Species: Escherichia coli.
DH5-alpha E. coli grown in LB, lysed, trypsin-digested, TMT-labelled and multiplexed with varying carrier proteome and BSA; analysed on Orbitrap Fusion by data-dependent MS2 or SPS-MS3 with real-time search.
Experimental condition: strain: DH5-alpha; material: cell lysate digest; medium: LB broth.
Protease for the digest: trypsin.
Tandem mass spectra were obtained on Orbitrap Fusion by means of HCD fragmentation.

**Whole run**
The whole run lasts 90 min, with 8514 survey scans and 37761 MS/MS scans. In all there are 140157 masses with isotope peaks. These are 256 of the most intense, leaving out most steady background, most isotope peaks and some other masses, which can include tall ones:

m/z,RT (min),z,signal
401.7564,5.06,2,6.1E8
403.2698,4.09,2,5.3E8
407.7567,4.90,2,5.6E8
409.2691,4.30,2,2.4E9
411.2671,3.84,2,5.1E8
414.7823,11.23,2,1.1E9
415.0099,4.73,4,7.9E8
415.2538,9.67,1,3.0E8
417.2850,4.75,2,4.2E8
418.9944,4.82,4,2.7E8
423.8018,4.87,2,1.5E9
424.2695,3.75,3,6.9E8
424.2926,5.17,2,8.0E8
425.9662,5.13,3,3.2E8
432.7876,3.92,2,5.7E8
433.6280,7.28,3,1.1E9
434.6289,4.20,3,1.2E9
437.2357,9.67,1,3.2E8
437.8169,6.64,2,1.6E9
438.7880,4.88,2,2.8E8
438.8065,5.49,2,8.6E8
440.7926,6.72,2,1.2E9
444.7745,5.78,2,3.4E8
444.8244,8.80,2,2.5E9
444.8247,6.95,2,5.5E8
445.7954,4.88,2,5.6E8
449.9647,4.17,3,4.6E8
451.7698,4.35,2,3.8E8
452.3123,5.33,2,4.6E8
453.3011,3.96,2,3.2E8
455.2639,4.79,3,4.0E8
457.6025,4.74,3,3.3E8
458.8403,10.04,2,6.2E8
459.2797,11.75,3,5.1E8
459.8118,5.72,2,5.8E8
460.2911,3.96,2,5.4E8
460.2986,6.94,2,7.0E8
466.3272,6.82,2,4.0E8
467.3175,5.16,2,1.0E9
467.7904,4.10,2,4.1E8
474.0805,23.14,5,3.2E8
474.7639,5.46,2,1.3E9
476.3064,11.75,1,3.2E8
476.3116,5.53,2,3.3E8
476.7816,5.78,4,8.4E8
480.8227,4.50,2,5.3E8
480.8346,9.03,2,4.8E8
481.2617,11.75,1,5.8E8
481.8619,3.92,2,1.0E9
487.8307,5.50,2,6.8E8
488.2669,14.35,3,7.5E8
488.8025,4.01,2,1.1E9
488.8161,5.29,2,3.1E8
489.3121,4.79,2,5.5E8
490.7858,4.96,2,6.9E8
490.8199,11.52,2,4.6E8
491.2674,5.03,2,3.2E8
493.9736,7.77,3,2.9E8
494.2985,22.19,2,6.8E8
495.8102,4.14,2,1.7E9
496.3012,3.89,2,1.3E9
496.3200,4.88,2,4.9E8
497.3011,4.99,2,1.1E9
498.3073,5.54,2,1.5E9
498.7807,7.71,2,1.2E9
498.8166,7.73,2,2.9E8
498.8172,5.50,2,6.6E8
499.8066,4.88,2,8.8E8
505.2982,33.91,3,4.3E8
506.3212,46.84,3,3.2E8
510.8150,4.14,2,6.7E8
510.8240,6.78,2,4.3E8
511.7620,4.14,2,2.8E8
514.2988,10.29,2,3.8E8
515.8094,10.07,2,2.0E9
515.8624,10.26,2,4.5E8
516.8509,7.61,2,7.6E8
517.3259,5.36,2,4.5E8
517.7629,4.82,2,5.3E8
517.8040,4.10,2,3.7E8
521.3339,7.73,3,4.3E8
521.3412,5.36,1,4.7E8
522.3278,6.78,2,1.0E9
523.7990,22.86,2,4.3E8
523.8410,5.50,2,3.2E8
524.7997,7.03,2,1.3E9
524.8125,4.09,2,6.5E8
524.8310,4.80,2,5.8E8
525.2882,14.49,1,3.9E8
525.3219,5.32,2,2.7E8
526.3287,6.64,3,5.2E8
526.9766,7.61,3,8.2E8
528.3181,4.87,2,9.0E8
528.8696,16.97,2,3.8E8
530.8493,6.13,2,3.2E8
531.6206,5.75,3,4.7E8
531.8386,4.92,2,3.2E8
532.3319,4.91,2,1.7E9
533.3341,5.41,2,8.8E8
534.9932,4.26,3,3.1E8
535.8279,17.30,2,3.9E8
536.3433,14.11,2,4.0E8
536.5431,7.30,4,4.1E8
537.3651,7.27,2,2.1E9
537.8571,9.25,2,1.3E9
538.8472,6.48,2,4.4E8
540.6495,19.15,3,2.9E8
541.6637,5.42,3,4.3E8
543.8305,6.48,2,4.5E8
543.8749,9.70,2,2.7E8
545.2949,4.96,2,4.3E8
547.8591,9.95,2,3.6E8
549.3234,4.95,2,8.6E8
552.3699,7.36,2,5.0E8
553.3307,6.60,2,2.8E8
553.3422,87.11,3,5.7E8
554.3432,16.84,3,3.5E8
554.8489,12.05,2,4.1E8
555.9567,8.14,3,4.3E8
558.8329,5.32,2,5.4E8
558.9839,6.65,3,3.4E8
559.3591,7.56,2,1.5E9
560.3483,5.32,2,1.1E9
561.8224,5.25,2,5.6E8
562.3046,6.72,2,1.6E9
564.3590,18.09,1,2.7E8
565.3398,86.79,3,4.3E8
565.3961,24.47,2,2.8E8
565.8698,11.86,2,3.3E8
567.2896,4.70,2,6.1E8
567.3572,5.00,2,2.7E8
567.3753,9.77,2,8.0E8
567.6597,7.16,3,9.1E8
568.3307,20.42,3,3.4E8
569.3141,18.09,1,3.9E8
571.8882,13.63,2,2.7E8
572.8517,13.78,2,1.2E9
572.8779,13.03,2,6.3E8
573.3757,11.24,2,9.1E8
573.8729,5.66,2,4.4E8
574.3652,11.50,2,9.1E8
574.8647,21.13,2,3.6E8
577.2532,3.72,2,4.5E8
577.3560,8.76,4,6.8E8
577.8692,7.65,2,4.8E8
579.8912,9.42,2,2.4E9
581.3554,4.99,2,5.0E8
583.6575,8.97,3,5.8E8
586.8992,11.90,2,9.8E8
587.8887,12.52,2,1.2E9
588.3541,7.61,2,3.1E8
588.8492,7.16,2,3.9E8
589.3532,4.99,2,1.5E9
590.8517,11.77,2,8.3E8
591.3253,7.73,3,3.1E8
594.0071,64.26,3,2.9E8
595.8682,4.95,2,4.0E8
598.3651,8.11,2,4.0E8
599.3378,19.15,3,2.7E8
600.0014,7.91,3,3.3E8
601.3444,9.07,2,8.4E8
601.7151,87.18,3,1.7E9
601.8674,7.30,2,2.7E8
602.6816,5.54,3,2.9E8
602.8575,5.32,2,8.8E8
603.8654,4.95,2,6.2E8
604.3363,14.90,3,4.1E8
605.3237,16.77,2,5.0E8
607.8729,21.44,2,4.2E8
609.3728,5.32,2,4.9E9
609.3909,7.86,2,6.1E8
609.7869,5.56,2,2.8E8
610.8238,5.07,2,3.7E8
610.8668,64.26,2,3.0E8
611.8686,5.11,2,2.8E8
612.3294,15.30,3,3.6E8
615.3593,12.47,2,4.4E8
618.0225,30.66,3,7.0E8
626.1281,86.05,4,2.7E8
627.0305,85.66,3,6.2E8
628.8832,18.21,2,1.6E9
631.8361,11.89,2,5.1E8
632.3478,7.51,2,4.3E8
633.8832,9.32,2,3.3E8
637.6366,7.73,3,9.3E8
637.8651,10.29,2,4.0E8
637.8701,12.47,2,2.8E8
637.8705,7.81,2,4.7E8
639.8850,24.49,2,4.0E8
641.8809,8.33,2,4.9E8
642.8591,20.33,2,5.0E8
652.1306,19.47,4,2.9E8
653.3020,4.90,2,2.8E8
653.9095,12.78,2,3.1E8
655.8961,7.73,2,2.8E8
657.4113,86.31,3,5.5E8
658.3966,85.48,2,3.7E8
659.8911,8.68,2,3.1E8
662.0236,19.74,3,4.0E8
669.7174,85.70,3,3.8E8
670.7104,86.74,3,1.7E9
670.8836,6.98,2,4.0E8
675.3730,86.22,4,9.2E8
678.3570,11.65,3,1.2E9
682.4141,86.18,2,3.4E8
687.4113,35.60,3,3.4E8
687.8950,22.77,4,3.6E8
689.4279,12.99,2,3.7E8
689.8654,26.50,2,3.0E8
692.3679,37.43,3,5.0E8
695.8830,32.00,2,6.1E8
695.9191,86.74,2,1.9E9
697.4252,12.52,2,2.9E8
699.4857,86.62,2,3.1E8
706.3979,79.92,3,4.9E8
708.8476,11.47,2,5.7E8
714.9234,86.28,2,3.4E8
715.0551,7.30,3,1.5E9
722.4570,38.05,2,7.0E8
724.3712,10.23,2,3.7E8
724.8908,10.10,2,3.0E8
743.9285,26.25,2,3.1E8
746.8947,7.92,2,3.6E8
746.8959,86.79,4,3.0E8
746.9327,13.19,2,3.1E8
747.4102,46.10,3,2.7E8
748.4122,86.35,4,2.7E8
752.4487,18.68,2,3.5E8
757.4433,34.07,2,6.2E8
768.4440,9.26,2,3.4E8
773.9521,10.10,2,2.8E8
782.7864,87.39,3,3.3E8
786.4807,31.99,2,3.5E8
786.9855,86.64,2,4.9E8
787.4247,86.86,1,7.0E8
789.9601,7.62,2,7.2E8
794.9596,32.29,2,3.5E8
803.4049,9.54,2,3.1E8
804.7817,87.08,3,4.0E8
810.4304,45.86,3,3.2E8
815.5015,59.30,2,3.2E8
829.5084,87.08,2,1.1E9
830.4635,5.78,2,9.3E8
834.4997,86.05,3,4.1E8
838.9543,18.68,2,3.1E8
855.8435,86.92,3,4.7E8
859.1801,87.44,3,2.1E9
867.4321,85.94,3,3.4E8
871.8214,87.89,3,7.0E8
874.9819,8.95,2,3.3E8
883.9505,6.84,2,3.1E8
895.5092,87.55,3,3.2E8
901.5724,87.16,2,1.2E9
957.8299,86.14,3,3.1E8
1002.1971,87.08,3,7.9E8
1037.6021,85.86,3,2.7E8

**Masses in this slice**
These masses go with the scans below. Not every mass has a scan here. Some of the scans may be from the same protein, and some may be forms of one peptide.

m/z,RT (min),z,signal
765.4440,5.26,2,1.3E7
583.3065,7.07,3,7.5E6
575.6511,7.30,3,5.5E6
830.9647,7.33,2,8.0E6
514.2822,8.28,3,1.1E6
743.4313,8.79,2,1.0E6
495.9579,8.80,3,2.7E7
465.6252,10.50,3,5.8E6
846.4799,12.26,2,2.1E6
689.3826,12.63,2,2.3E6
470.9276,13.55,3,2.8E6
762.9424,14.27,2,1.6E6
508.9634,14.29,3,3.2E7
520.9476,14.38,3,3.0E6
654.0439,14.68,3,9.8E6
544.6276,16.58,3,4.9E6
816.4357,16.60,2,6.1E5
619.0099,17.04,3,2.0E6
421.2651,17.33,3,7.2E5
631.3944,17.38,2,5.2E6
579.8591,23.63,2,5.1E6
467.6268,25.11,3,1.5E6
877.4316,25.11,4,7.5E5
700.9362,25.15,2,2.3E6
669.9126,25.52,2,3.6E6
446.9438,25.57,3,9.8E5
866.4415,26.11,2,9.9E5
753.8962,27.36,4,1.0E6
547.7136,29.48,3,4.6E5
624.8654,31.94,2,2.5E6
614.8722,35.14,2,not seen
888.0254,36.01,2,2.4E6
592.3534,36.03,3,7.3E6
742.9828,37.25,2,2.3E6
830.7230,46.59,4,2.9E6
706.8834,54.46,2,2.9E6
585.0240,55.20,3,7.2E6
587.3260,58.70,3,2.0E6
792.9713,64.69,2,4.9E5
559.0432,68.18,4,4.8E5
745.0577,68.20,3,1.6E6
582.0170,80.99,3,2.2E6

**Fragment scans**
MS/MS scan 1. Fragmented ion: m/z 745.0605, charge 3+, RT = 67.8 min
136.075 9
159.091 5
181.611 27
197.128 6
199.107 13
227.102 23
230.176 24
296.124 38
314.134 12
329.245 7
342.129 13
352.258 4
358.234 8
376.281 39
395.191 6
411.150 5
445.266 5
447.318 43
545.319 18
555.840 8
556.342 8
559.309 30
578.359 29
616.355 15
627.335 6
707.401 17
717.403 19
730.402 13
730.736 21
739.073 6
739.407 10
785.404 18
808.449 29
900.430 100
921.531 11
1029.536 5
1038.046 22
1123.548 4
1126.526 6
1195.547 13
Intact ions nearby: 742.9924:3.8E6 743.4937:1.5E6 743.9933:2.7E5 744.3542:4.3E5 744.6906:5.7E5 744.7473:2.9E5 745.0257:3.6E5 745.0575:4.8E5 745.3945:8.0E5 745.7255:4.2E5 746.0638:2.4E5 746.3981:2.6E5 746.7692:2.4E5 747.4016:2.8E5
What it could be:
  [TMT6plex]-QSNPEDPESVLTEMAK[TMT6plex] (0.99)
Source protein: Oxidoreductase UcpA (ucpA, Q8XBJ4)
Assigned peaks: b1+ = 358.234, y1+ = 376.281, b2+ = 445.266, y2+ = 447.318, y8-H2O++ = 545.319, b3+ = 559.309, y3+ = 578.359, internal PESVLT = 627.335, y4+ = 707.401, b5+ = 785.404, y5+ = 808.449, b6+ = 900.430, y6+ = 921.531, b8+ = 1126.526, b9-H2O+ = 1195.547

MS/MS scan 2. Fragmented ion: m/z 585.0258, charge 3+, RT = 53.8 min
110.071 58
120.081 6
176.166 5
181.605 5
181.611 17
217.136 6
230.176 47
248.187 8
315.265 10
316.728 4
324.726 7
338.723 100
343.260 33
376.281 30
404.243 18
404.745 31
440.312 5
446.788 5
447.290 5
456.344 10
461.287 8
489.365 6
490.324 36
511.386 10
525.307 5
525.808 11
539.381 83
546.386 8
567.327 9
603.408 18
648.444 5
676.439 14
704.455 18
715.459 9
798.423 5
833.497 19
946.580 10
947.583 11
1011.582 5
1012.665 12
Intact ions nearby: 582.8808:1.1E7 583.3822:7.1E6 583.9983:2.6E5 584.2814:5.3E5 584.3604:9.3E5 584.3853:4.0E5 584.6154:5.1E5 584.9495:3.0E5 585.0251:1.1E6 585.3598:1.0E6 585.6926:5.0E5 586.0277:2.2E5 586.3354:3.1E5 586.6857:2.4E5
What it could be:
  [TMT6plex]-IPVHMIETINK[TMT6plex] (0.99)
Source protein: RNA polymerase sigma factor RpoD (rpoD, P00579)
Assigned peaks: imm. H = 110.071, a1+ = 315.265, b4++ = 338.723, b1+ = 343.260, y1+ = 376.281, b5++ = 404.243, b2+ = 440.312, y2+ = 490.324, a3+ = 511.386, b7++ = 525.307, b3+ = 539.381, y3+ = 603.408, a4+ = 648.444, b4+ = 676.439, y4+ = 704.455, y5+ = 833.497, y6+ = 946.580, y6+ iso1 = 947.583

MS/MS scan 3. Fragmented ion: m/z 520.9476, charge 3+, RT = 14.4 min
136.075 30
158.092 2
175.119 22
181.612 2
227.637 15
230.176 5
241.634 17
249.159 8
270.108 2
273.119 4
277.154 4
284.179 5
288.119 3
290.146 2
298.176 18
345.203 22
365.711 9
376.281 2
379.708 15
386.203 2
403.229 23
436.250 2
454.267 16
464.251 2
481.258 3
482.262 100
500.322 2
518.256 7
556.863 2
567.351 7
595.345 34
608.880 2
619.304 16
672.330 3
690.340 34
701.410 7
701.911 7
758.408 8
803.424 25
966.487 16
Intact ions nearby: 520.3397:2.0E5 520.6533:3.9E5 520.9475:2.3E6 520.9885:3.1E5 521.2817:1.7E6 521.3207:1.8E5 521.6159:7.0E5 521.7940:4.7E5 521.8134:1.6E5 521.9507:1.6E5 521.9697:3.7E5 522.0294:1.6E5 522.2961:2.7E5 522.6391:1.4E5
What it could be:
  [TMT6plex]-DHIYLATDLDR (0.99)
Source protein: DNA topoisomerase 1 (topA, P06612)
Assigned peaks: imm. Y = 136.075, y1-NH3+ = 158.092, y1+ = 175.119, b2++ = 241.634, internal IY-CO = 249.159, internal ATD-H2O = 270.108, y2-NH3+ = 273.119, internal IY = 277.154, internal ATD = 288.119, y2+ = 290.146, b3++ = 298.176, b1+ = 345.203, b4++ = 379.708, y3-NH3+ = 386.203, y3+ = 403.229, b5++ = 436.250, a2+ = 454.267, b2-H2O+ = 464.251, b2+ = 482.262, y4+ = 518.256, a3+ = 567.351, b3+ = 595.345, y5+ = 619.304, y6-H2O+ = 672.330, y6+ = 690.340, b4+ = 758.408, y7+ = 803.424, y8+ = 966.487

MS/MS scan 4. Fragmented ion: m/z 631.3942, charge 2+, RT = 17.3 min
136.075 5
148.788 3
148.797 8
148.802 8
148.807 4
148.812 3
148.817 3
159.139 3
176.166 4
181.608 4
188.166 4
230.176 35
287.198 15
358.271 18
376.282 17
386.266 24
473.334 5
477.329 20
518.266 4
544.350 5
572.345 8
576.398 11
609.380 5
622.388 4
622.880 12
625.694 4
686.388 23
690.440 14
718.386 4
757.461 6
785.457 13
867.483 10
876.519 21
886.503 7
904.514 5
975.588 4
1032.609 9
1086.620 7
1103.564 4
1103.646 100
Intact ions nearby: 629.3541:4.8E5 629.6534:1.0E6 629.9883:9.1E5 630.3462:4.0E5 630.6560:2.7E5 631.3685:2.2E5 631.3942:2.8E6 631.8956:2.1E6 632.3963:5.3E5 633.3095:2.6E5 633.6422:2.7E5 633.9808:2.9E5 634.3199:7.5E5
What it could be:
  [TMT6plex]-GVWNVTK[TMT6plex] (0.99)
Source protein: Oxidoreductase UcpA (ucpA, Q8XBJ4)
Assigned peaks: b1+ = 287.198, a2+ = 358.271, y1+ = 376.282, b2+ = 386.266, y2+ = 477.329, a3+ = 544.350, b3+ = 572.345, y3+ = 576.398, parent-H2O++ = 622.388, parent-NH3++ = 622.880, b4+ = 686.388, y4+ = 690.440, a5+ = 757.461, b5+ = 785.457, y5+ = 876.519, b6+ = 886.503, y6+ = 975.588

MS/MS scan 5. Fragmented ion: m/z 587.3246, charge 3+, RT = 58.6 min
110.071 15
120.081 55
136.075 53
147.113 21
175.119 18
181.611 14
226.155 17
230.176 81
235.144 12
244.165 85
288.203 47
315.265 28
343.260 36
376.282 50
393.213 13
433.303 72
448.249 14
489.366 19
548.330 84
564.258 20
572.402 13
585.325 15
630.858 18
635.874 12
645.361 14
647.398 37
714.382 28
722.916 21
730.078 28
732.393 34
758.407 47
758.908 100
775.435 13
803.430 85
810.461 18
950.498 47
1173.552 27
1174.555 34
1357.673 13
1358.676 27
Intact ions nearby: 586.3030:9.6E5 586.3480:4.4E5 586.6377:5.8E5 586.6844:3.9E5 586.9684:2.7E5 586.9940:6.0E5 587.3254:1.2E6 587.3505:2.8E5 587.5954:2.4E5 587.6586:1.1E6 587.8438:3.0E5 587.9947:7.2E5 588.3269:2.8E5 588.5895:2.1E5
What it could be:
  [TMT6plex]-ATGWSAFYVDGK[TMT6plex] (0.99)
Source protein: DNA topoisomerase 1 (topA, P06612)
Assigned peaks: imm. F = 120.081, imm. Y = 136.075, y1+ = 376.282, y2+ = 433.303, y3+ = 548.330, b4+ = 645.361, y4+ = 647.398, b5-H2O+ = 714.382, b5+ = 732.393, a6+ = 775.435, b6+ = 803.430, y5+ = 810.461, b7+ = 950.498

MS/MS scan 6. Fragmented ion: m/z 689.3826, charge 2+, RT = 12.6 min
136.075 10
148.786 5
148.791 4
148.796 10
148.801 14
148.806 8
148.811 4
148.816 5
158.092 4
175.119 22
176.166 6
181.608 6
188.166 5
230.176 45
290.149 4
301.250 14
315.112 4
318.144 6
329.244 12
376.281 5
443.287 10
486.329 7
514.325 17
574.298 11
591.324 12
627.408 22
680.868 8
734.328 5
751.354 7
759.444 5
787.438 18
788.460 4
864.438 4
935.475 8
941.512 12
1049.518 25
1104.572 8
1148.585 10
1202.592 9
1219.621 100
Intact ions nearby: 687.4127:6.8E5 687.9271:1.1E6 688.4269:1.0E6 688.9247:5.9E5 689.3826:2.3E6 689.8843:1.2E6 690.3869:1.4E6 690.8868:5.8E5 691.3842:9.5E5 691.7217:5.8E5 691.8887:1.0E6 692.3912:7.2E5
What it could be:
  [TMT6plex]-VNAIC[Carbamidomethyl]PGYVR (0.99)
Source protein: Oxidoreductase UcpA (ucpA, Q8XBJ4)
Assigned peaks: imm. Y = 136.075, y1-NH3+ = 158.092, y1+ = 175.119, a1+ = 301.250, internal C[Carbamidomethyl]PG = 315.112, internal PGY = 318.144, b1+ = 329.244, b2+ = 443.287, a3+ = 486.329, b3+ = 514.325, y5-NH3+ = 574.298, y5+ = 591.324, b4+ = 627.408, parent-NH3++ = 680.868, y6-NH3+ = 734.328, y6+ = 751.354, a5+ = 759.444, b5+ = 787.438, y7+ = 864.438, y8+ = 935.475, b7+ = 941.512, y9+ = 1049.518, b8+ = 1104.572

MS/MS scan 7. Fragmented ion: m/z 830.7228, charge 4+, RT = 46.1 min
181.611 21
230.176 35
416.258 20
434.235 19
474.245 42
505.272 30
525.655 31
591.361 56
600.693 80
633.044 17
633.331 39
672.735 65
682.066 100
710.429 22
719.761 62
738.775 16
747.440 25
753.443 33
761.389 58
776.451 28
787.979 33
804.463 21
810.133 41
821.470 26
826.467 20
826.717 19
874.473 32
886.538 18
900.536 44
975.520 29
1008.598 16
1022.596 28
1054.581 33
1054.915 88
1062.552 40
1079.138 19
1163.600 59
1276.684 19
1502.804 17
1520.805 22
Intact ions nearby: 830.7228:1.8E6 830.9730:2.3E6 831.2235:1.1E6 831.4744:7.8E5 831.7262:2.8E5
What it could be:
  [TMT6plex]-EDK[TMT6plex]PTTSK[TMT6plex]PGAPFITSTLQQAASTR (0.99)
Source protein: DNA topoisomerase 1 (topA, P06612)
Assigned peaks: b3++ = 416.258, y4+ = 434.235, b2+ = 474.245, y5+ = 505.272, b8+++ = 525.655, b11+++ = 600.693, b12+++ = 633.044, y6+ = 633.331, b13+++ = 682.066, b14+++ = 719.761, b15+++ = 753.443, y7+ = 761.389, b8++ = 787.979, parent-NH3++++ = 826.467, parent-NH3++++ iso1 = 826.717, y8+ = 874.473, b11++ = 900.536, y9+ = 975.520, b13++ = 1022.596, y10+ = 1062.552, b14++ = 1079.138, y11+ = 1163.600, y12+ = 1276.684, y14-H2O+ = 1502.804, y14+ = 1520.805

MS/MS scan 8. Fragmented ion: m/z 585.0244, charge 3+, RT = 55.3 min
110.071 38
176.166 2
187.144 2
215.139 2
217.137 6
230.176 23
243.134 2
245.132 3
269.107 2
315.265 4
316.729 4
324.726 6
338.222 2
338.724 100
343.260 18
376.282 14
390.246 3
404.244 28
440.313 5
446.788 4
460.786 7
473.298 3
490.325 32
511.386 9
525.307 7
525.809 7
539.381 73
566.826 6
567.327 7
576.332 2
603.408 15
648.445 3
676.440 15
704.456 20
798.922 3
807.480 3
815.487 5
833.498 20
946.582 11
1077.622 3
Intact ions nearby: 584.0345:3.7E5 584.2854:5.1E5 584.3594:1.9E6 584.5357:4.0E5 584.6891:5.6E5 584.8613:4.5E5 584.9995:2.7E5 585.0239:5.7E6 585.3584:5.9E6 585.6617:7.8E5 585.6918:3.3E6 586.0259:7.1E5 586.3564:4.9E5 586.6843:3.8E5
The same precursor as scan 2, but 2 min later. The peaks in common include scan 2's b5++, b7++, y1+, y2+, y3+, y4+, y5+ and y6+.
What it could be:
  [TMT6plex]-IPVHMIETINK[TMT6plex] (0.99)
Source protein: RNA polymerase sigma factor RpoD (rpoD, P00579)
Assigned peaks: imm. H = 110.071, internal TI-CO = 187.144, internal TI = 215.139, internal MI-CO = 217.137, internal IE = 243.134, internal MI = 245.132, internal HM = 269.107, a1+ = 315.265, b4++ = 338.724, b1+ = 343.260, y1+ = 376.282, b5++ = 404.244, b2+ = 440.313, b6++ = 460.786, y2-NH3+ = 473.298, y2+ = 490.325, a3+ = 511.386, b7++ = 525.307, b7++ iso1 = 525.809, b3+ = 539.381, b8-H2O++ = 566.826, b8-H2O++ iso1 = 567.327, y3+ = 603.408, a4+ = 648.445, b4+ = 676.440, y4+ = 704.456, b5+ = 807.480, y5-H2O+ = 815.487, y5+ = 833.498, y6+ = 946.582, y7+ = 1077.622

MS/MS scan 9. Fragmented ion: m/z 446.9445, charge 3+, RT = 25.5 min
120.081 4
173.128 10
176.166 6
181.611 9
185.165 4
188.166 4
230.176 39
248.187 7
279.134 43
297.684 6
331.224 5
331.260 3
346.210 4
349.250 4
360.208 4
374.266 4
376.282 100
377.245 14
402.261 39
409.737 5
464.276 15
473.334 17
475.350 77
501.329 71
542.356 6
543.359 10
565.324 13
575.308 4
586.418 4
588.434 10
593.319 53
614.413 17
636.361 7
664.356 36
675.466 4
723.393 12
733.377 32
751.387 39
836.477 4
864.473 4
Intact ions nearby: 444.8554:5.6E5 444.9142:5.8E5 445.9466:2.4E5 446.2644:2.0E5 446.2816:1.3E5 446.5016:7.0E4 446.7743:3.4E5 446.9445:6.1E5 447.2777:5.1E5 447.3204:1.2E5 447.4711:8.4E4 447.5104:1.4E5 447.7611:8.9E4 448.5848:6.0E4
What it could be:
  [TMT6plex]-FSEASLVK[TMT6plex] (0.99)
Source protein: DNA topoisomerase 1 (topA, P06612)
Assigned peaks: imm. F = 120.081, a1+ = 349.250, y1+ = 376.282, b1+ = 377.245, b2+ = 464.276, y2+ = 475.350, a3+ = 565.324, b3-H2O+ = 575.308, y3+ = 588.434, b3+ = 593.319, a4+ = 636.361, b4+ = 664.356, y4+ = 675.466, a5+ = 723.393, b5-H2O+ = 733.377, b5+ = 751.387, a6+ = 836.477, b6+ = 864.473

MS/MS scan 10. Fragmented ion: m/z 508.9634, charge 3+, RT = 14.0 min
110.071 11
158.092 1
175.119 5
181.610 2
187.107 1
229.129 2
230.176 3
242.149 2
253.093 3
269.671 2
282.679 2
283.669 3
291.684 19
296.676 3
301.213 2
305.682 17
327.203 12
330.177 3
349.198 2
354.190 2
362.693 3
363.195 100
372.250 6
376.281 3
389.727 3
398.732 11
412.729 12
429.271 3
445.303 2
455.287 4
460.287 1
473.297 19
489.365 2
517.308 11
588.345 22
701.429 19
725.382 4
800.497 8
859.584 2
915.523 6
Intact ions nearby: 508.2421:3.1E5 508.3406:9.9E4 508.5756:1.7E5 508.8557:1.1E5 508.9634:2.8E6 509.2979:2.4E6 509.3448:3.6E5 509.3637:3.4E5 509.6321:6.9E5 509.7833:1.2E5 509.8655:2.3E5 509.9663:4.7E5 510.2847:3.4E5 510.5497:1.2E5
What it could be:
  [TMT6plex]-AATHDVLAGLTAR (0.99)
Source protein: RNA polymerase sigma factor RpoD (rpoD, P00579)
Assigned peaks: imm. H = 110.071, y1-NH3+ = 158.092, y1+ = 175.119, y2-NH3+ = 229.129, internal LAG = 242.149, internal HD = 253.093, b4-H2O++ = 296.676, b1+ = 301.213, b4++ = 305.682, y3-NH3+ = 330.177, b5-H2O++ = 354.190, b5++ = 363.195, b2+ = 372.250, b6++ = 412.729, a3+ = 445.303, b3-H2O+ = 455.287, y4+ = 460.287, b3+ = 473.297, y5+ = 517.308, y6+ = 588.345, y7+ = 701.429, b5+ = 725.382, y8+ = 800.497, y9+ = 915.523

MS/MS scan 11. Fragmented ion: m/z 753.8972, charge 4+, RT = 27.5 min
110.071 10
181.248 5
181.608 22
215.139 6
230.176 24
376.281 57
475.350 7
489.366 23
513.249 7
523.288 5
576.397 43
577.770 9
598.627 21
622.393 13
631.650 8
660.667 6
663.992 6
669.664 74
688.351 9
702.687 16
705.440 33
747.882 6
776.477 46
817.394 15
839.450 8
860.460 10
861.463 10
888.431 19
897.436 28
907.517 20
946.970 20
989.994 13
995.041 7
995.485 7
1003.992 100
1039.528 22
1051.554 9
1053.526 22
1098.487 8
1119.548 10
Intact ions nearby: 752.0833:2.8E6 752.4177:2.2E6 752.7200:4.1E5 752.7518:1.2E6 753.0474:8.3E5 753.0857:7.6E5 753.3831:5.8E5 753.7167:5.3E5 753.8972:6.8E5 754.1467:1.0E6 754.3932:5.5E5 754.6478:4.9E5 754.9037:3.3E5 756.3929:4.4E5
What it could be:
  [TMT6plex]-ENSQEAHEAIRPSDVNVMAESLK[TMT6plex] (0.99)
Source protein: DNA topoisomerase 1 (topA, P06612)
Assigned peaks: imm. H = 110.071, y1+ = 376.281, y2+ = 489.366, b7++ = 513.249, y3+ = 576.397, b8++ = 577.770, b14+++ = 598.627, b15+++ = 631.650, b16+++ = 669.664, b4+ = 688.351, b17+++ = 702.687, y4+ = 705.440, b11++ = 747.882, y5+ = 776.477, b5+ = 817.394, b6+ = 888.431, b14++ = 897.436, y6+ = 907.517, b15++ = 946.970, b16-NH3++ = 995.485, b16++ = 1003.992, b17++ = 1053.526

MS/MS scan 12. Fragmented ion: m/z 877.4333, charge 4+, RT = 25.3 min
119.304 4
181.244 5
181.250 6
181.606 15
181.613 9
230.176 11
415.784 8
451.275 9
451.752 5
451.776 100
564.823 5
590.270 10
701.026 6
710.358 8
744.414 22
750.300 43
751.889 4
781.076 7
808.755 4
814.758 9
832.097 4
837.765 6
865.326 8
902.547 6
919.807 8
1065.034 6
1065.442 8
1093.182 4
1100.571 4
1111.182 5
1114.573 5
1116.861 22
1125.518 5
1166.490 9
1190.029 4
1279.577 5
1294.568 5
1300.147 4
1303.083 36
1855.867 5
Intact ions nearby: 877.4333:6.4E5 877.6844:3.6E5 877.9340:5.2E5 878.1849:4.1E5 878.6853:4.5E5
What it could be:
  [TMT6plex]-AEK[TMT6plex]DPEEGGMRPNQMVLTSIDC[Carbamidomethyl]PTC[Carbamidomethyl]GR (0.90)
Source protein: DNA topoisomerase 1 (topA, P06612)
Assigned peaks: b4++ = 451.776, b6++ = 564.823, y5+ = 590.270, b15+++ = 710.358, y6+ = 750.300, b10++ = 751.889, b17+++ = 781.076, b18+++ = 814.758, y7+ = 865.326, b4+ = 902.547, b21+++ = 919.807, b15++ = 1065.034, y9+ = 1065.442, b16++ = 1114.573, y20++ = 1125.518, y10+ = 1166.490, y21++ = 1190.029, y11+ = 1279.577, y23-NH3++ = 1294.568, y23++ = 1303.083

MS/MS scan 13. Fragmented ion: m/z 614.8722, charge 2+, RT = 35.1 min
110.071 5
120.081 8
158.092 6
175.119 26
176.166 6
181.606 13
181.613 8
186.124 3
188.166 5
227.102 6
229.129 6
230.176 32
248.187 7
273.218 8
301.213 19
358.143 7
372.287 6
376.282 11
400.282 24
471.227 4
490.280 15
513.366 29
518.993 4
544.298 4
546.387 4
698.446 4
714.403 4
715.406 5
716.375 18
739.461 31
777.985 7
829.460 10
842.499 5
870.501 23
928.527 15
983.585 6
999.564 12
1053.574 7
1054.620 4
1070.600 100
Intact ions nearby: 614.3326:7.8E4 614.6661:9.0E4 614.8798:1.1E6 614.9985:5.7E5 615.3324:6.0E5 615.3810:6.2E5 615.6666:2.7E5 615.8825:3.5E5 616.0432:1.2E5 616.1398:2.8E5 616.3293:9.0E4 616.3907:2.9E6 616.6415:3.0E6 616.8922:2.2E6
What it could be:
  [TMT6plex]-AVLPEMIAR (0.99)
Source protein: Oxidoreductase UcpA (ucpA, Q8XBJ4)
Assigned peaks: y1-NH3+ = 158.092, y1+ = 175.119, internal PE = 227.102, y2-NH3+ = 229.129, b1+ = 301.213, internal PEM = 358.143, a2+ = 372.287, b2+ = 400.282, internal LPEM = 471.227, y4+ = 490.280, b3+ = 513.366, y6+ = 716.375, b5+ = 739.461, y7+ = 829.460, a6+ = 842.499, b6+ = 870.501, y8+ = 928.527, b7+ = 983.585, b8+ = 1054.620

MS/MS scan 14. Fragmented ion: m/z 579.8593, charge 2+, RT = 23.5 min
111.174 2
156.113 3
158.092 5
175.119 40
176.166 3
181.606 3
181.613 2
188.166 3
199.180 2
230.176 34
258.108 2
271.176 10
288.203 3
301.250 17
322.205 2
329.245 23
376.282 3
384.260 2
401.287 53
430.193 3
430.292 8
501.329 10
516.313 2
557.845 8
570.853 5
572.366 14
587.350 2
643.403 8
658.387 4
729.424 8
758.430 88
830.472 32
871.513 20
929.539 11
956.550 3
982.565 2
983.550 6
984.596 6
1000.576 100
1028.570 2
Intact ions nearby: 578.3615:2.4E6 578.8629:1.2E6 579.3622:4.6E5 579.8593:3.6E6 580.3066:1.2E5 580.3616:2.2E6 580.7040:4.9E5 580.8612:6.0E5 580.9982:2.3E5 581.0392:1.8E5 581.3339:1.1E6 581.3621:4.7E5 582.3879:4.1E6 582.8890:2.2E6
What it could be: unidentified

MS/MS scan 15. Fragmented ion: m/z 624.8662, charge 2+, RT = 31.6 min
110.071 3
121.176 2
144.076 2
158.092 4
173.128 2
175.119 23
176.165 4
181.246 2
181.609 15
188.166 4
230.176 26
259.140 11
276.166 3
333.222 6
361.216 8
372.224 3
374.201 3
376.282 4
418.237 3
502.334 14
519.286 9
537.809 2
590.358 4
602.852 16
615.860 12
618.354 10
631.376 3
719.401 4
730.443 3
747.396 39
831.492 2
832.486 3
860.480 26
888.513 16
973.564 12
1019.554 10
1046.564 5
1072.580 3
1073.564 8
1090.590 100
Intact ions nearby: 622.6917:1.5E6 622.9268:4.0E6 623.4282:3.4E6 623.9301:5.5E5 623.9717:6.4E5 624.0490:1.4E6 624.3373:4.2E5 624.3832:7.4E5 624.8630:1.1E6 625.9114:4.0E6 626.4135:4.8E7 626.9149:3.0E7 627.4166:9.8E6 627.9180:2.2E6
What it could be:
  [TMT6plex]-MGTVELLTR (0.99)
Source protein: RNA polymerase sigma factor RpoD (rpoD, P00579)
Assigned peaks: y1-NH3+ = 158.092, y1+ = 175.119, y2-NH3+ = 259.140, y2+ = 276.166, a1+ = 333.222, b1+ = 361.216, y3-NH3+ = 372.224, b2+ = 418.237, y4+ = 502.334, b3+ = 519.286, a4+ = 590.358, parent-H2O++ = 615.860, b4+ = 618.354, y5+ = 631.376, a5+ = 719.401, y6+ = 730.443, b5+ = 747.396, y7+ = 831.492, a6+ = 832.486, b6+ = 860.480, y8+ = 888.513, b7+ = 973.564

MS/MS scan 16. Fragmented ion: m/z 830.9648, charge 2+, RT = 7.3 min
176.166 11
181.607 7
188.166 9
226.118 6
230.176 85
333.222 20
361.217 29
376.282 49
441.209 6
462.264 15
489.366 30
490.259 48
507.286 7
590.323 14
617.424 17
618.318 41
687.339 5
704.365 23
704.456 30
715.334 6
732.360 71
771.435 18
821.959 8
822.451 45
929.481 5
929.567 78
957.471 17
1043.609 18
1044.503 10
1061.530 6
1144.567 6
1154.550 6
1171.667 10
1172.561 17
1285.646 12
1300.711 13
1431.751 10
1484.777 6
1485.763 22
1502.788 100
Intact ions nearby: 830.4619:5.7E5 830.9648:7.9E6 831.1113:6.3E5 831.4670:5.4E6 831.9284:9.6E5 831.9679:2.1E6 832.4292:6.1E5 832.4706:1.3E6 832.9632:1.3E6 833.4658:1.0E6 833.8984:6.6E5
What it could be:
  [TMT6plex]-MEQNPQSQLK[TMT6plex] (0.99)
Source protein: RNA polymerase sigma factor RpoD (rpoD, P00579)
Assigned peaks: internal PQ = 226.118, a1+ = 333.222, b1+ = 361.217, y1+ = 376.282, internal PQSQ = 441.209, a2+ = 462.264, y2+ = 489.366, b2+ = 490.259, a3+ = 590.323, y3+ = 617.424, b3+ = 618.318, a4+ = 704.365, y4+ = 704.456, b4-NH3+ = 715.334, b4+ = 732.360, parent-H2O++ = 821.959, parent-NH3++ = 822.451, a6+ = 929.481, y6+ = 929.567, b6+ = 957.471, y7+ = 1043.609, b7+ = 1044.503, a8+ = 1144.567, b8-H2O+ = 1154.550, y8+ = 1171.667, b8+ = 1172.561, b9+ = 1285.646, y9+ = 1300.711

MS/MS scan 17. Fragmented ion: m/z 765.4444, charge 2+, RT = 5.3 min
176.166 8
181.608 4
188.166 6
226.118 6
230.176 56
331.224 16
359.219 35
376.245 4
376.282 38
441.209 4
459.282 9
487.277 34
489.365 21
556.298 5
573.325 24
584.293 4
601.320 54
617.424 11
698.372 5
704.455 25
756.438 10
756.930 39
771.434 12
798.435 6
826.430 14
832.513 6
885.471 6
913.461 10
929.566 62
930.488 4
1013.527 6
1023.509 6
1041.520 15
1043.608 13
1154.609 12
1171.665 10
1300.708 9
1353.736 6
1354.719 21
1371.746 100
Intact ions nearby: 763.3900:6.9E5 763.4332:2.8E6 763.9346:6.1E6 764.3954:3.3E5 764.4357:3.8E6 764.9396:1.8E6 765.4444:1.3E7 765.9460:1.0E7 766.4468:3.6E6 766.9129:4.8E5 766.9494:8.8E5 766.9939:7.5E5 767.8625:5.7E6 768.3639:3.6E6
Compared with scan 16, this peptide measures about 131.04 Da lighter. Recurring here: that scan's y1+, y2+, y3+, y4+, y6+, y7+ and y8+. Moved by the same mass: that scan's b2+ to 359.219 (b1+ here), b3+ to 487.277 (b2+ here), b4+ to 601.320 (b3+ here), b6+ to 826.430 (b5+ here), b7+ to 913.461 (b6+ here).
What it could be:
  [TMT6plex]-EQNPQSQLK[TMT6plex] (0.99)
Source protein: RNA polymerase sigma factor RpoD (rpoD, P00579)
Assigned peaks: internal PQ = 226.118, a1+ = 331.224, b1+ = 359.219, y1+ = 376.282, a2+ = 459.282, b2+ = 487.277, y2+ = 489.365, a3+ = 573.325, b3-NH3+ = 584.293, b3+ = 601.320, y3+ = 617.424, b4+ = 698.372, y4+ = 704.455, parent-H2O++ = 756.438, parent-NH3++ = 756.930, a5+ = 798.435, b5+ = 826.430, y5+ = 832.513, a6+ = 885.471, b6+ = 913.461, y6+ = 929.566, a7+ = 1013.527, b7-H2O+ = 1023.509, b7+ = 1041.520, y7+ = 1043.608, b8+ = 1154.609, y8+ = 1171.665

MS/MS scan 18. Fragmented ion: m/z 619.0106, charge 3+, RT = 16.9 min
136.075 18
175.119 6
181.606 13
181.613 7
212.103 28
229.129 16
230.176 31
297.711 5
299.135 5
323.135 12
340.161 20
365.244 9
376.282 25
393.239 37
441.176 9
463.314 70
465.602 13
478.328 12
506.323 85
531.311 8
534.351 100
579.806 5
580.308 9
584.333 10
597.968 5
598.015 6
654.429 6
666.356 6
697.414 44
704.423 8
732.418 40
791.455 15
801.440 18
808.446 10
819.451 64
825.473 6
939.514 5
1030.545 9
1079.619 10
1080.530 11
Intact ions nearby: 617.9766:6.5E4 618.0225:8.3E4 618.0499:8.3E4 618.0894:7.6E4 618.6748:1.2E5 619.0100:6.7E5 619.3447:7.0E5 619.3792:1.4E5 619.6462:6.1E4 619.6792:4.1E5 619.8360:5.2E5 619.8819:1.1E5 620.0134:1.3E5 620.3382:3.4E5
What it could be:
  [TMT6plex]-YLPESPNQYASK[TMT6plex] (0.99)
Source protein: DNA topoisomerase 1 (topA, P06612)
Assigned peaks: imm. Y = 136.075, internal PN = 212.103, internal SPN = 299.135, a1+ = 365.244, y1+ = 376.282, b1+ = 393.239, y2+ = 463.314, a2+ = 478.328, b2+ = 506.323, y3+ = 534.351, y10-H2O++ = 666.356, y4+ = 697.414, a4+ = 704.423, b4+ = 732.418, a5+ = 791.455, b5-H2O+ = 801.440, y5-NH3+ = 808.446, b5+ = 819.451, y5+ = 825.473, y6+ = 939.514, b7+ = 1030.545

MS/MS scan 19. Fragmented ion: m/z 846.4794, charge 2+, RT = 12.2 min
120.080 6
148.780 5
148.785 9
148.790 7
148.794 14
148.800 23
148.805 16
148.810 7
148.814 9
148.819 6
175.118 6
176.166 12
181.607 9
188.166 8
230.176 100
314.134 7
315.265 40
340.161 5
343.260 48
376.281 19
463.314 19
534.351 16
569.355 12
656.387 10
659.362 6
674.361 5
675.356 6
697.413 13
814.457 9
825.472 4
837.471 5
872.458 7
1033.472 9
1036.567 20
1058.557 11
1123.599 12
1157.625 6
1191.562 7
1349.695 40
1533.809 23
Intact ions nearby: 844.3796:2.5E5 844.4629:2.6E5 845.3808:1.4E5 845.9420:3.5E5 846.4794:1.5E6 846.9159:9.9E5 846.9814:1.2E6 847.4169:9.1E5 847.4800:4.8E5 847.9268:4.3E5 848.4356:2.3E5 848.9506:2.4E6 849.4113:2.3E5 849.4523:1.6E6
Relative to scan 18, this peptide measures about 163.07 Da lighter. Shared peaks include that scan's y1+, y2+, y3+, y4+ and y5+. Shifted by that mass: that scan's b2+ to 343.260 (b1+ here), b4+ to 569.355 (b3+ here), b5+ to 656.387 (b4+ here).
What it could be:
  [TMT6plex]-LPESPNQYASK[TMT6plex] (0.99)
Source protein: DNA topoisomerase 1 (topA, P06612)
Assigned peaks: a1+ = 315.265, b1+ = 343.260, y1+ = 376.281, y2+ = 463.314, y3+ = 534.351, b3+ = 569.355, b4+ = 656.387, y10++ = 675.356, y4+ = 697.413, y5+ = 825.472, parent-H2O++ = 837.471, y7+ = 1036.567, y8+ = 1123.599, y10+ = 1349.695

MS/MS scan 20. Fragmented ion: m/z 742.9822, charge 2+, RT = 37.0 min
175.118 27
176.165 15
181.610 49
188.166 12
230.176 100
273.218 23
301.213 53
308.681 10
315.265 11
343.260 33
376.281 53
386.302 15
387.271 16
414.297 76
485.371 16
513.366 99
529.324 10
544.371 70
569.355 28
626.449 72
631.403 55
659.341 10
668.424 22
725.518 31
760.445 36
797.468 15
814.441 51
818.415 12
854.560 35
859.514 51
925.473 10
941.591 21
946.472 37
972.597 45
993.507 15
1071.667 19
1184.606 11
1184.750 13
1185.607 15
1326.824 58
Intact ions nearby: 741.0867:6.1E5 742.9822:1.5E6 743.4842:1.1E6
What it could be:
  [TMT6plex]-ALVIVESPAK[TMT6plex] (0.99)
Source protein: DNA topoisomerase 1 (topA, P06612)
Assigned peaks: a1+ = 273.218, b1+ = 301.213, y1+ = 376.281, a2+ = 386.302, b2+ = 414.297, a3+ = 485.371, b3+ = 513.366, y3+ = 544.371, b4+ = 626.449, y4+ = 631.403, b5+ = 725.518, y5+ = 760.445, b6+ = 854.560, y6+ = 859.514, b7+ = 941.591, y7+ = 972.597, y8+ = 1071.667, y9+ = 1184.750

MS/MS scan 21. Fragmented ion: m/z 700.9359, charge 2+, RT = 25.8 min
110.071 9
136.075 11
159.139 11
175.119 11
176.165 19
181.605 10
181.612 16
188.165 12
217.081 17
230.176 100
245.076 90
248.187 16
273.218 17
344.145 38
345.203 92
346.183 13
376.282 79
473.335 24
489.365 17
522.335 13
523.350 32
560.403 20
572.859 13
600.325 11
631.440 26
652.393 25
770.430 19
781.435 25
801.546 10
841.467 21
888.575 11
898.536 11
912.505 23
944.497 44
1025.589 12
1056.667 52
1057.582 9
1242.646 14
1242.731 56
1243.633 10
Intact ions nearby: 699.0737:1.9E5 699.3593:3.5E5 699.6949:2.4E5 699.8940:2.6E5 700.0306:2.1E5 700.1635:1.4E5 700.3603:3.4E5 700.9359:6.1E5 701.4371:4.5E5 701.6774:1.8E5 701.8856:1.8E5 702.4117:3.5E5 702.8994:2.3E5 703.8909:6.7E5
What it could be:
  [TMT6plex]-DPASVAAAIK[TMT6plex] (0.99)
Source protein: Oxidoreductase UcpA (ucpA, Q8XBJ4)
Assigned peaks: b1+ = 345.203, y1+ = 376.282, y2+ = 489.365, y3+ = 560.403, b4+ = 600.325, y4+ = 631.440, b6+ = 770.430, y6+ = 801.546, b7+ = 841.467, y7+ = 888.575, b8+ = 912.505, b9+ = 1025.589, y9+ = 1056.667

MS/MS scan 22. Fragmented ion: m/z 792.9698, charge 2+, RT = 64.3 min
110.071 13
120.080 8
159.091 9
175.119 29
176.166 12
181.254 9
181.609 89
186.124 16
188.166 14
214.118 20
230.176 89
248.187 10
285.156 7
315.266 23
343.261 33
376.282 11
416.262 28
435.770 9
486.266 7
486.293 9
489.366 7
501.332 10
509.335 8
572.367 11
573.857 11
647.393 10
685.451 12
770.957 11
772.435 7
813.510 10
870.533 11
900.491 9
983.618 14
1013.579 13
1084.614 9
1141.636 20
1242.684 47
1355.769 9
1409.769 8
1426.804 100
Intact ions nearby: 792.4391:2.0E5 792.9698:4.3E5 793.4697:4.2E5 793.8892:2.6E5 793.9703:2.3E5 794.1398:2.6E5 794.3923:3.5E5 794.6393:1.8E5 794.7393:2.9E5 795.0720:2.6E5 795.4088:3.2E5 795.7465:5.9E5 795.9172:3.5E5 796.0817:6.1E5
What it could be:
  [TMT6plex]-ITGALQGIGEGIAR (0.99)
Source protein: Oxidoreductase UcpA (ucpA, Q8XBJ4)
Assigned peaks: y1+ = 175.119, a1+ = 315.266, b1+ = 343.261, y4+ = 416.262, b3+ = 501.332, b4+ = 572.367, b5+ = 685.451, y8+ = 772.435, b6+ = 813.510, b7+ = 870.533, y9+ = 900.491, b8+ = 983.618, y10+ = 1013.579, y11+ = 1084.614, y12+ = 1141.636, y13+ = 1242.684

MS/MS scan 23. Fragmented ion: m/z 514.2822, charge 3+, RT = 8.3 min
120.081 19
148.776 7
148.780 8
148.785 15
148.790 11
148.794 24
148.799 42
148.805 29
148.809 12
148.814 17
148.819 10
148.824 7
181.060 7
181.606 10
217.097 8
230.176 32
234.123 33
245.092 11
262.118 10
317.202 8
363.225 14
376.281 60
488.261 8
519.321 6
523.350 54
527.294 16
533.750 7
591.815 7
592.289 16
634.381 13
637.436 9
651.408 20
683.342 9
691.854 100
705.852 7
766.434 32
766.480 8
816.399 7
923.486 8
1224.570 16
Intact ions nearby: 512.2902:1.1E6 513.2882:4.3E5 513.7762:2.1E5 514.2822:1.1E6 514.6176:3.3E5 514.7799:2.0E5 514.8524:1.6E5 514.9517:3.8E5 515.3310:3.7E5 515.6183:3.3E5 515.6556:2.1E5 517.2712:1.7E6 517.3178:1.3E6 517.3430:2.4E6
What it could be: not identified

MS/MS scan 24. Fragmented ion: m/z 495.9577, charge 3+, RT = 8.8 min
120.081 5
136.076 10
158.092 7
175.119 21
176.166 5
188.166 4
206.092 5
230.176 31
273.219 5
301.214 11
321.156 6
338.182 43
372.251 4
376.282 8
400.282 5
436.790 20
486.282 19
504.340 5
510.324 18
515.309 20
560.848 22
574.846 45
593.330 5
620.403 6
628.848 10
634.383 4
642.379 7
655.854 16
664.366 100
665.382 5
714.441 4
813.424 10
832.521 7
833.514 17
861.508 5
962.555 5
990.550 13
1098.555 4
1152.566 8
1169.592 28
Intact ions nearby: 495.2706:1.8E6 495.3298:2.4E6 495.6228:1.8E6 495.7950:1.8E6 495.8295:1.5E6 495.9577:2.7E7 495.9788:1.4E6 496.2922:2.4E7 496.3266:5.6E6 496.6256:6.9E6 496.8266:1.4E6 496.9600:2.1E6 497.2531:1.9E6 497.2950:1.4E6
What it could be:
  [TMT6plex]-AVDK[TMT6plex]FEYR (0.99)
Source protein: RNA polymerase sigma factor RpoD (rpoD, P00579)
Assigned peaks: imm. F = 120.081, imm. Y = 136.076, y1-NH3+ = 158.092, y1+ = 175.119, a1+ = 273.219, b1+ = 301.214, y2-NH3+ = 321.156, y2+ = 338.182, b2+ = 400.282, b4++ = 436.790, y5++ = 486.282, b5++ = 510.324, b3+ = 515.309, b6++ = 574.846, y7++ = 593.330, internal K[TMT6plex]FE = 634.383

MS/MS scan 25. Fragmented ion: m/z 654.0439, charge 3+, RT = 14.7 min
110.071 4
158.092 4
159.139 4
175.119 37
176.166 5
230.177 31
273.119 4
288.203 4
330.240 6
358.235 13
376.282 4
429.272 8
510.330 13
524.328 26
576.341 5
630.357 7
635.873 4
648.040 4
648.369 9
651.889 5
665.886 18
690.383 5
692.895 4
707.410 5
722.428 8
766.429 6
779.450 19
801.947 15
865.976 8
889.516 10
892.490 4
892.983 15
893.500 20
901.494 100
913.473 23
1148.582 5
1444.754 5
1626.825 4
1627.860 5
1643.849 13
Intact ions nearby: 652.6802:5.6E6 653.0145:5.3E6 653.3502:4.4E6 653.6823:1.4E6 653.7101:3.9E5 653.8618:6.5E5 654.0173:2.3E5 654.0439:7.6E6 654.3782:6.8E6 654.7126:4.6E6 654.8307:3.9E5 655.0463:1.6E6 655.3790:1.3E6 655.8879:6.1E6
What it could be:
  [TMT6plex]-QAFNK[TMT6plex]PGELNIDR (0.99)
Source protein: DNA topoisomerase 1 (topA, P06612)
Assigned peaks: y1-NH3+ = 158.092, y1+ = 175.119, y2-NH3+ = 273.119, a1+ = 330.240, b1+ = 358.235, b2+ = 429.272, b5++ = 524.328, b3+ = 576.341, y5+ = 630.357, y9++ = 635.873, parent-H2O+++ = 648.040, parent-NH3+++ = 648.369, b8++ = 665.886, b4+ = 690.383, y10++ = 692.895, b9++ = 722.428, y11++ = 766.429, b10++ = 779.450, y12++ = 801.947, b12++ = 893.500, y8+ = 913.473

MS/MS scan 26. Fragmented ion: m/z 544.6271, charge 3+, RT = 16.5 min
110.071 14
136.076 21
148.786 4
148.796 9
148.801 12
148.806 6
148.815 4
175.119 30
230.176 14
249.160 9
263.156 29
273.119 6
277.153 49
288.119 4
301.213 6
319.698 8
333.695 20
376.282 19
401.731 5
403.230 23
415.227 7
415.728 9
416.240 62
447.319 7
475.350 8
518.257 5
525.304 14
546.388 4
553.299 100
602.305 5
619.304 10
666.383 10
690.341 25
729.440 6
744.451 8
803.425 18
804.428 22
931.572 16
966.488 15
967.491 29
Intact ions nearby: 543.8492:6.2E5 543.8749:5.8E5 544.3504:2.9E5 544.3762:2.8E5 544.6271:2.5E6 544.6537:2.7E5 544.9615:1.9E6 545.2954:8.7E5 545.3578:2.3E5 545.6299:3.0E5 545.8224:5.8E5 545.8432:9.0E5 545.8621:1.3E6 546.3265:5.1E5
Relative to scan 3, this peptide measures about 71.04 Da heavier. Recurring here: that scan's y1+, y3+, y4+, y5+, y6+, y7+ and y8+. Shifted by that mass, divided by the ion's charge: that scan's b2++ to 277.153 (b3++ here), b3+ to 666.383 (b4+ here), b3++ to 333.695 (b4++ here), b4++ to 415.227 (b5++ here).
What it could be:
  [TMT6plex]-ADHIYLATDLDR (0.99)
Source protein: DNA topoisomerase 1 (topA, P06612)
Assigned peaks: imm. H = 110.071, imm. Y = 136.076, y1+ = 175.119, y2-NH3+ = 273.119, b3++ = 277.153, internal ATD = 288.119, b4++ = 333.695, y3+ = 403.230, b5++ = 415.227, y4+ = 518.257, y5+ = 619.304, b4+ = 666.383, y6+ = 690.341, y7+ = 803.425, y8+ = 966.488

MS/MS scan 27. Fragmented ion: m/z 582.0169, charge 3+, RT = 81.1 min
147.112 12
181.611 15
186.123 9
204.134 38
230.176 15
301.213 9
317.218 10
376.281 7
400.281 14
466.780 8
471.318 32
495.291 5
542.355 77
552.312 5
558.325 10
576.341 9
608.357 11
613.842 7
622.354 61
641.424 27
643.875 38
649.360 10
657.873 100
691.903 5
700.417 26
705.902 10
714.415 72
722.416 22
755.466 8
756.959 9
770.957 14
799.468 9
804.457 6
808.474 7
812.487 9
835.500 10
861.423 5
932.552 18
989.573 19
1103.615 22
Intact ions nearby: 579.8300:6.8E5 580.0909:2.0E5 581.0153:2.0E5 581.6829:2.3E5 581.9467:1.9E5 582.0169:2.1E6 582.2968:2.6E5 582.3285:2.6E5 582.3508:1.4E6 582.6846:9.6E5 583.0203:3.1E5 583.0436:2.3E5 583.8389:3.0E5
What it could be: no peptide assigned

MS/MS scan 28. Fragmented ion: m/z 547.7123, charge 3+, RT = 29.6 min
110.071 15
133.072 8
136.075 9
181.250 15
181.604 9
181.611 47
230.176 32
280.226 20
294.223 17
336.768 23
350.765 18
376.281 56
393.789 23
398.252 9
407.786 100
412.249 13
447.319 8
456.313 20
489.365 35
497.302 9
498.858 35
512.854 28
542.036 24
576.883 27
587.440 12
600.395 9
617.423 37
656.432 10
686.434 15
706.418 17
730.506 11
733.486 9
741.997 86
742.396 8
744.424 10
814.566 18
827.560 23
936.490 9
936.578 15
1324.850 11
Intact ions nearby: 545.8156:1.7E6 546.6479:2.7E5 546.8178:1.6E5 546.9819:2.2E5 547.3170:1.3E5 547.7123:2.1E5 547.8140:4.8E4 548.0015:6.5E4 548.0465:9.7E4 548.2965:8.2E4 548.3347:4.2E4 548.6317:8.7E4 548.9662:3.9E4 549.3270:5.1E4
What it could be:
  [TMT6plex]-K[TMT6plex]INPLQIK[TMT6plex] (0.99)
Source protein: Sulfofructosephosphate aldolase (yihT, Q8X8D5)
Assigned peaks: b1++ = 294.223, b2++ = 350.765, y1+ = 376.281, b3++ = 407.786, b4++ = 456.313, y2+ = 489.365, b5++ = 512.854, parent-NH3+++ = 542.036, b6++ = 576.883, b1+ = 587.440, y3-NH3+ = 600.395, y3+ = 617.423, y4+ = 730.506, b3+ = 814.566, y5+ = 827.560

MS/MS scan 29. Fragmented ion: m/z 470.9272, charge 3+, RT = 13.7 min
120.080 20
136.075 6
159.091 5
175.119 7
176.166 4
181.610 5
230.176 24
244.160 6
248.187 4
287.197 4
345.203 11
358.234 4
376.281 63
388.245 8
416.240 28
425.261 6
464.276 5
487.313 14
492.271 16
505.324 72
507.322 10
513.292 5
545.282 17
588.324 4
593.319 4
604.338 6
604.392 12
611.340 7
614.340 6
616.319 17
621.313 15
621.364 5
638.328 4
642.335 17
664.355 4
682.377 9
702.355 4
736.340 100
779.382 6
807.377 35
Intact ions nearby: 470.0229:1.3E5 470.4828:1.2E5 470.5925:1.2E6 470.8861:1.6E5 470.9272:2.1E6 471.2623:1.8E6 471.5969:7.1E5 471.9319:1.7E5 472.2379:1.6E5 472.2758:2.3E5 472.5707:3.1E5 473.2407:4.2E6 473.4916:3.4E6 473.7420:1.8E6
What it could be:
  [TMT6plex]-EGEAIAWHLR (0.95)
Source protein: DNA topoisomerase 1 (topA, P06612)
Assigned peaks: imm. W = 159.091, y1+ = 175.119, y3+ = 425.261, y4+ = 611.340, b4+ = 616.319, y5+ = 682.377

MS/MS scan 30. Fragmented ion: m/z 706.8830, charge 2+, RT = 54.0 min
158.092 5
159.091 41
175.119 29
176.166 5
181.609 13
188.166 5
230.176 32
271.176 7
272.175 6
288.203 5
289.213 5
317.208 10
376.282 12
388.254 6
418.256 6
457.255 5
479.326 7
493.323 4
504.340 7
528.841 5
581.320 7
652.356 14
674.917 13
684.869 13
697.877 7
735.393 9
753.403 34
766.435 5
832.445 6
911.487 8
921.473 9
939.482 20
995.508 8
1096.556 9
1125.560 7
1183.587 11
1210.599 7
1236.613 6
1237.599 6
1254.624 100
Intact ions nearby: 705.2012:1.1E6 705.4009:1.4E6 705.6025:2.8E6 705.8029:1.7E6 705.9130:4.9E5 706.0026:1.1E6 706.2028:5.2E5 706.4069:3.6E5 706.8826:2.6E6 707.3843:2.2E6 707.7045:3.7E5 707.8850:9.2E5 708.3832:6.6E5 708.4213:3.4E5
What it could be:
  [TMT6plex]-STYATWWIR (0.99)
Source protein: RNA polymerase sigma factor RpoD (rpoD, P00579) (or a close relative)
Assigned peaks: y1-NH3+ = 158.092, imm. W = 159.091, y1+ = 175.119, y2-NH3+ = 271.176, y2+ = 288.203, b1+ = 317.208, b2+ = 418.256, y3-NH3+ = 457.255, b3+ = 581.320, b4+ = 652.356, parent-H2O++ = 697.877, b5-H2O+ = 735.393, b5+ = 753.403, y6+ = 832.445, a6+ = 911.487, b6-H2O+ = 921.473, b6+ = 939.482, y7+ = 995.508, y8+ = 1096.556, b7+ = 1125.560

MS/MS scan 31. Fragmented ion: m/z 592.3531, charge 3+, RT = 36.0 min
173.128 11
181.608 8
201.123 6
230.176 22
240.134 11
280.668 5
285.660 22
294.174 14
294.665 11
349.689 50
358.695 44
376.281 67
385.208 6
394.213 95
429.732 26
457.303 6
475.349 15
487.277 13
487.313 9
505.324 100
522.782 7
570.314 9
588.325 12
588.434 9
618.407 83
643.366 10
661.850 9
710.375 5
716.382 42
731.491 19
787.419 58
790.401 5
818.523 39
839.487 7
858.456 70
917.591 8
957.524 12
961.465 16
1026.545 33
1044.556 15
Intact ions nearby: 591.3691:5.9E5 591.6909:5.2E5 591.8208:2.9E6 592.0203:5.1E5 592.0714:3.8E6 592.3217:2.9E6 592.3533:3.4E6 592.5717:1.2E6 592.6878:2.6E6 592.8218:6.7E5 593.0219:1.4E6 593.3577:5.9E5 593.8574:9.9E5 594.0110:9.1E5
What it could be:
  [TMT6plex]-EQTQAAVSLLEK[TMT6plex] (0.99)
Source protein: DNA topoisomerase 1 (topA, P06612)
Assigned peaks: internal SL-CO = 173.128, internal SL = 201.123, y1+ = 376.281, b2+ = 487.277, y2-H2O+ = 487.313, y2+ = 505.324, b3-H2O+ = 570.314, b3+ = 588.325, y3+ = 618.407, b4+ = 716.382, y4+ = 731.491, b5+ = 787.419, y5+ = 818.523, b6+ = 858.456, y6+ = 917.591, b7+ = 957.524, b8-H2O+ = 1026.545, b8+ = 1044.556

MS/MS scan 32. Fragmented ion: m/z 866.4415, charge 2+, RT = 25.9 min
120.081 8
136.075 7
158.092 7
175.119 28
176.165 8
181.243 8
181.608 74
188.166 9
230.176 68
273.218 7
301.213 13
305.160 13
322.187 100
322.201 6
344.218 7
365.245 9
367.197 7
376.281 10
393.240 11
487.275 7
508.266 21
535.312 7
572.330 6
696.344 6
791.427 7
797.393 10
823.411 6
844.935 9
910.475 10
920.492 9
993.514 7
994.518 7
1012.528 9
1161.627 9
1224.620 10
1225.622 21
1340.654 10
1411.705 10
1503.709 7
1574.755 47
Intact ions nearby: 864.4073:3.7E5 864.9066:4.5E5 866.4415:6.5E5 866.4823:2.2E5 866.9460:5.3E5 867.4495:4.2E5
What it could be:
  [TMT6plex]-YDSTTLTVGAGDFR (0.99)
Source protein: DNA topoisomerase 1 (topA, P06612)
Assigned peaks: imm. F = 120.081, imm. Y = 136.075, y1-NH3+ = 158.092, y1+ = 175.119, y2-NH3+ = 305.160, y2+ = 322.187, a1+ = 365.245, b1+ = 393.240, b2+ = 508.266, b4+ = 696.344, b5+ = 797.393, b6+ = 910.475, b7-H2O+ = 993.514, b7-H2O+ iso1 = 994.518, y12+ = 1224.620

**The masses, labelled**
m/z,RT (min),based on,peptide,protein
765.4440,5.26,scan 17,[TMT6plex]-EQNPQSQLK[TMT6plex],rpoD
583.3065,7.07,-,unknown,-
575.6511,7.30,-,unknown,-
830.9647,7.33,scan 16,[TMT6plex]-MEQNPQSQLK[TMT6plex],rpoD
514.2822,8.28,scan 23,unknown,-
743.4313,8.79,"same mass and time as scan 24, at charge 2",[TMT6plex]-AVDK[TMT6plex]FEYR,rpoD
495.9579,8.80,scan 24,[TMT6plex]-AVDK[TMT6plex]FEYR,rpoD
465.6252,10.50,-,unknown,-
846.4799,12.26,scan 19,[TMT6plex]-LPESPNQYASK[TMT6plex],topA
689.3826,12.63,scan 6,[TMT6plex]-VNAIC[Carbamidomethyl]PGYVR,ucpA
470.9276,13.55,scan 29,[TMT6plex]-EGEAIAWHLR,topA
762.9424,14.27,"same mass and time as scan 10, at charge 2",[TMT6plex]-AATHDVLAGLTAR,rpoD
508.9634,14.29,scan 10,[TMT6plex]-AATHDVLAGLTAR,rpoD
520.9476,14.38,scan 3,[TMT6plex]-DHIYLATDLDR,topA
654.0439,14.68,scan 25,[TMT6plex]-QAFNK[TMT6plex]PGELNIDR,topA
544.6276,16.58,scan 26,[TMT6plex]-ADHIYLATDLDR,topA
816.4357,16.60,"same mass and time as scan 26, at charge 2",[TMT6plex]-ADHIYLATDLDR,topA
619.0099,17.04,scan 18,[TMT6plex]-YLPESPNQYASK[TMT6plex],topA
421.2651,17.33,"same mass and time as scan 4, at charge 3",[TMT6plex]-GVWNVTK[TMT6plex],ucpA
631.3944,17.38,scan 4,[TMT6plex]-GVWNVTK[TMT6plex],ucpA
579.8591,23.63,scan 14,unknown,-
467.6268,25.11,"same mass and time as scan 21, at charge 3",[TMT6plex]-DPASVAAAIK[TMT6plex],ucpA
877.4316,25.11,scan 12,[TMT6plex]-AEK[TMT6plex]DPEEGGMRPNQMVLTSIDC[Carbamidomethyl]PTC[Carbamidomethyl]GR,topA
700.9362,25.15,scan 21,[TMT6plex]-DPASVAAAIK[TMT6plex],ucpA
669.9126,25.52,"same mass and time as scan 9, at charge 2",[TMT6plex]-FSEASLVK[TMT6plex],topA
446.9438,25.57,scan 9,[TMT6plex]-FSEASLVK[TMT6plex],topA
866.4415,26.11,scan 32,[TMT6plex]-YDSTTLTVGAGDFR,topA
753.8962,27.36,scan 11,[TMT6plex]-ENSQEAHEAIRPSDVNVMAESLK[TMT6plex],topA
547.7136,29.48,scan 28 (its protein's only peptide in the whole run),[TMT6plex]-K[TMT6plex]INPLQIK[TMT6plex],yihT (rests on one peptide)
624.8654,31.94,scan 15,[TMT6plex]-MGTVELLTR,rpoD
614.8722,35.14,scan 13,[TMT6plex]-AVLPEMIAR,ucpA
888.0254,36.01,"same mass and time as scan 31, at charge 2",[TMT6plex]-EQTQAAVSLLEK[TMT6plex],topA
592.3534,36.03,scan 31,[TMT6plex]-EQTQAAVSLLEK[TMT6plex],topA
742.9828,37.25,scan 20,[TMT6plex]-ALVIVESPAK[TMT6plex],topA
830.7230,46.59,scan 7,[TMT6plex]-EDK[TMT6plex]PTTSK[TMT6plex]PGAPFITSTLQQAASTR,topA
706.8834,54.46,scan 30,[TMT6plex]-STYATWWIR,rpoD (or a close relative)
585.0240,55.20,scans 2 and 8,[TMT6plex]-IPVHMIETINK[TMT6plex],rpoD
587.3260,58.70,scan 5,[TMT6plex]-ATGWSAFYVDGK[TMT6plex],topA
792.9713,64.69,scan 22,[TMT6plex]-ITGALQGIGEGIAR,ucpA
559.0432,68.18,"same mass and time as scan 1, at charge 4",[TMT6plex]-QSNPEDPESVLTEMAK[TMT6plex],ucpA
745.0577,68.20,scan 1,[TMT6plex]-QSNPEDPESVLTEMAK[TMT6plex],ucpA
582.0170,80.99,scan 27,unknown,-

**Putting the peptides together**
- Scans 1, 4, 6, 13, 21 and 22: 6 peptides of Oxidoreductase UcpA (ucpA, Q8XBJ4). These scans cover residues 11-24, 65-74, 116-131, 180-189 and 199-214 of its 263 residues.
- Scans 2, 8, 10, 15, 16, 17, 24 and 30: 7 peptides of RNA polymerase sigma factor RpoD (rpoD, P00579). These scans cover residues 1-10, 105-113, 415-422, 428-436, 452-462 and 542-554 of its 613 residues. 1 of the peptides could also come from a close relative.
- Scans 3, 5, 7, 9, 11, 12, 18, 19, 20, 25, 26, 29, 31 and 32: 14 peptides of DNA topoisomerase 1 (topA, P06612). These scans cover residues 4-13, 103-124, 149-161, 252-263, 272-296, 347-381, 408-421, 477-484, 578-604 and 848-859 of its 865 residues.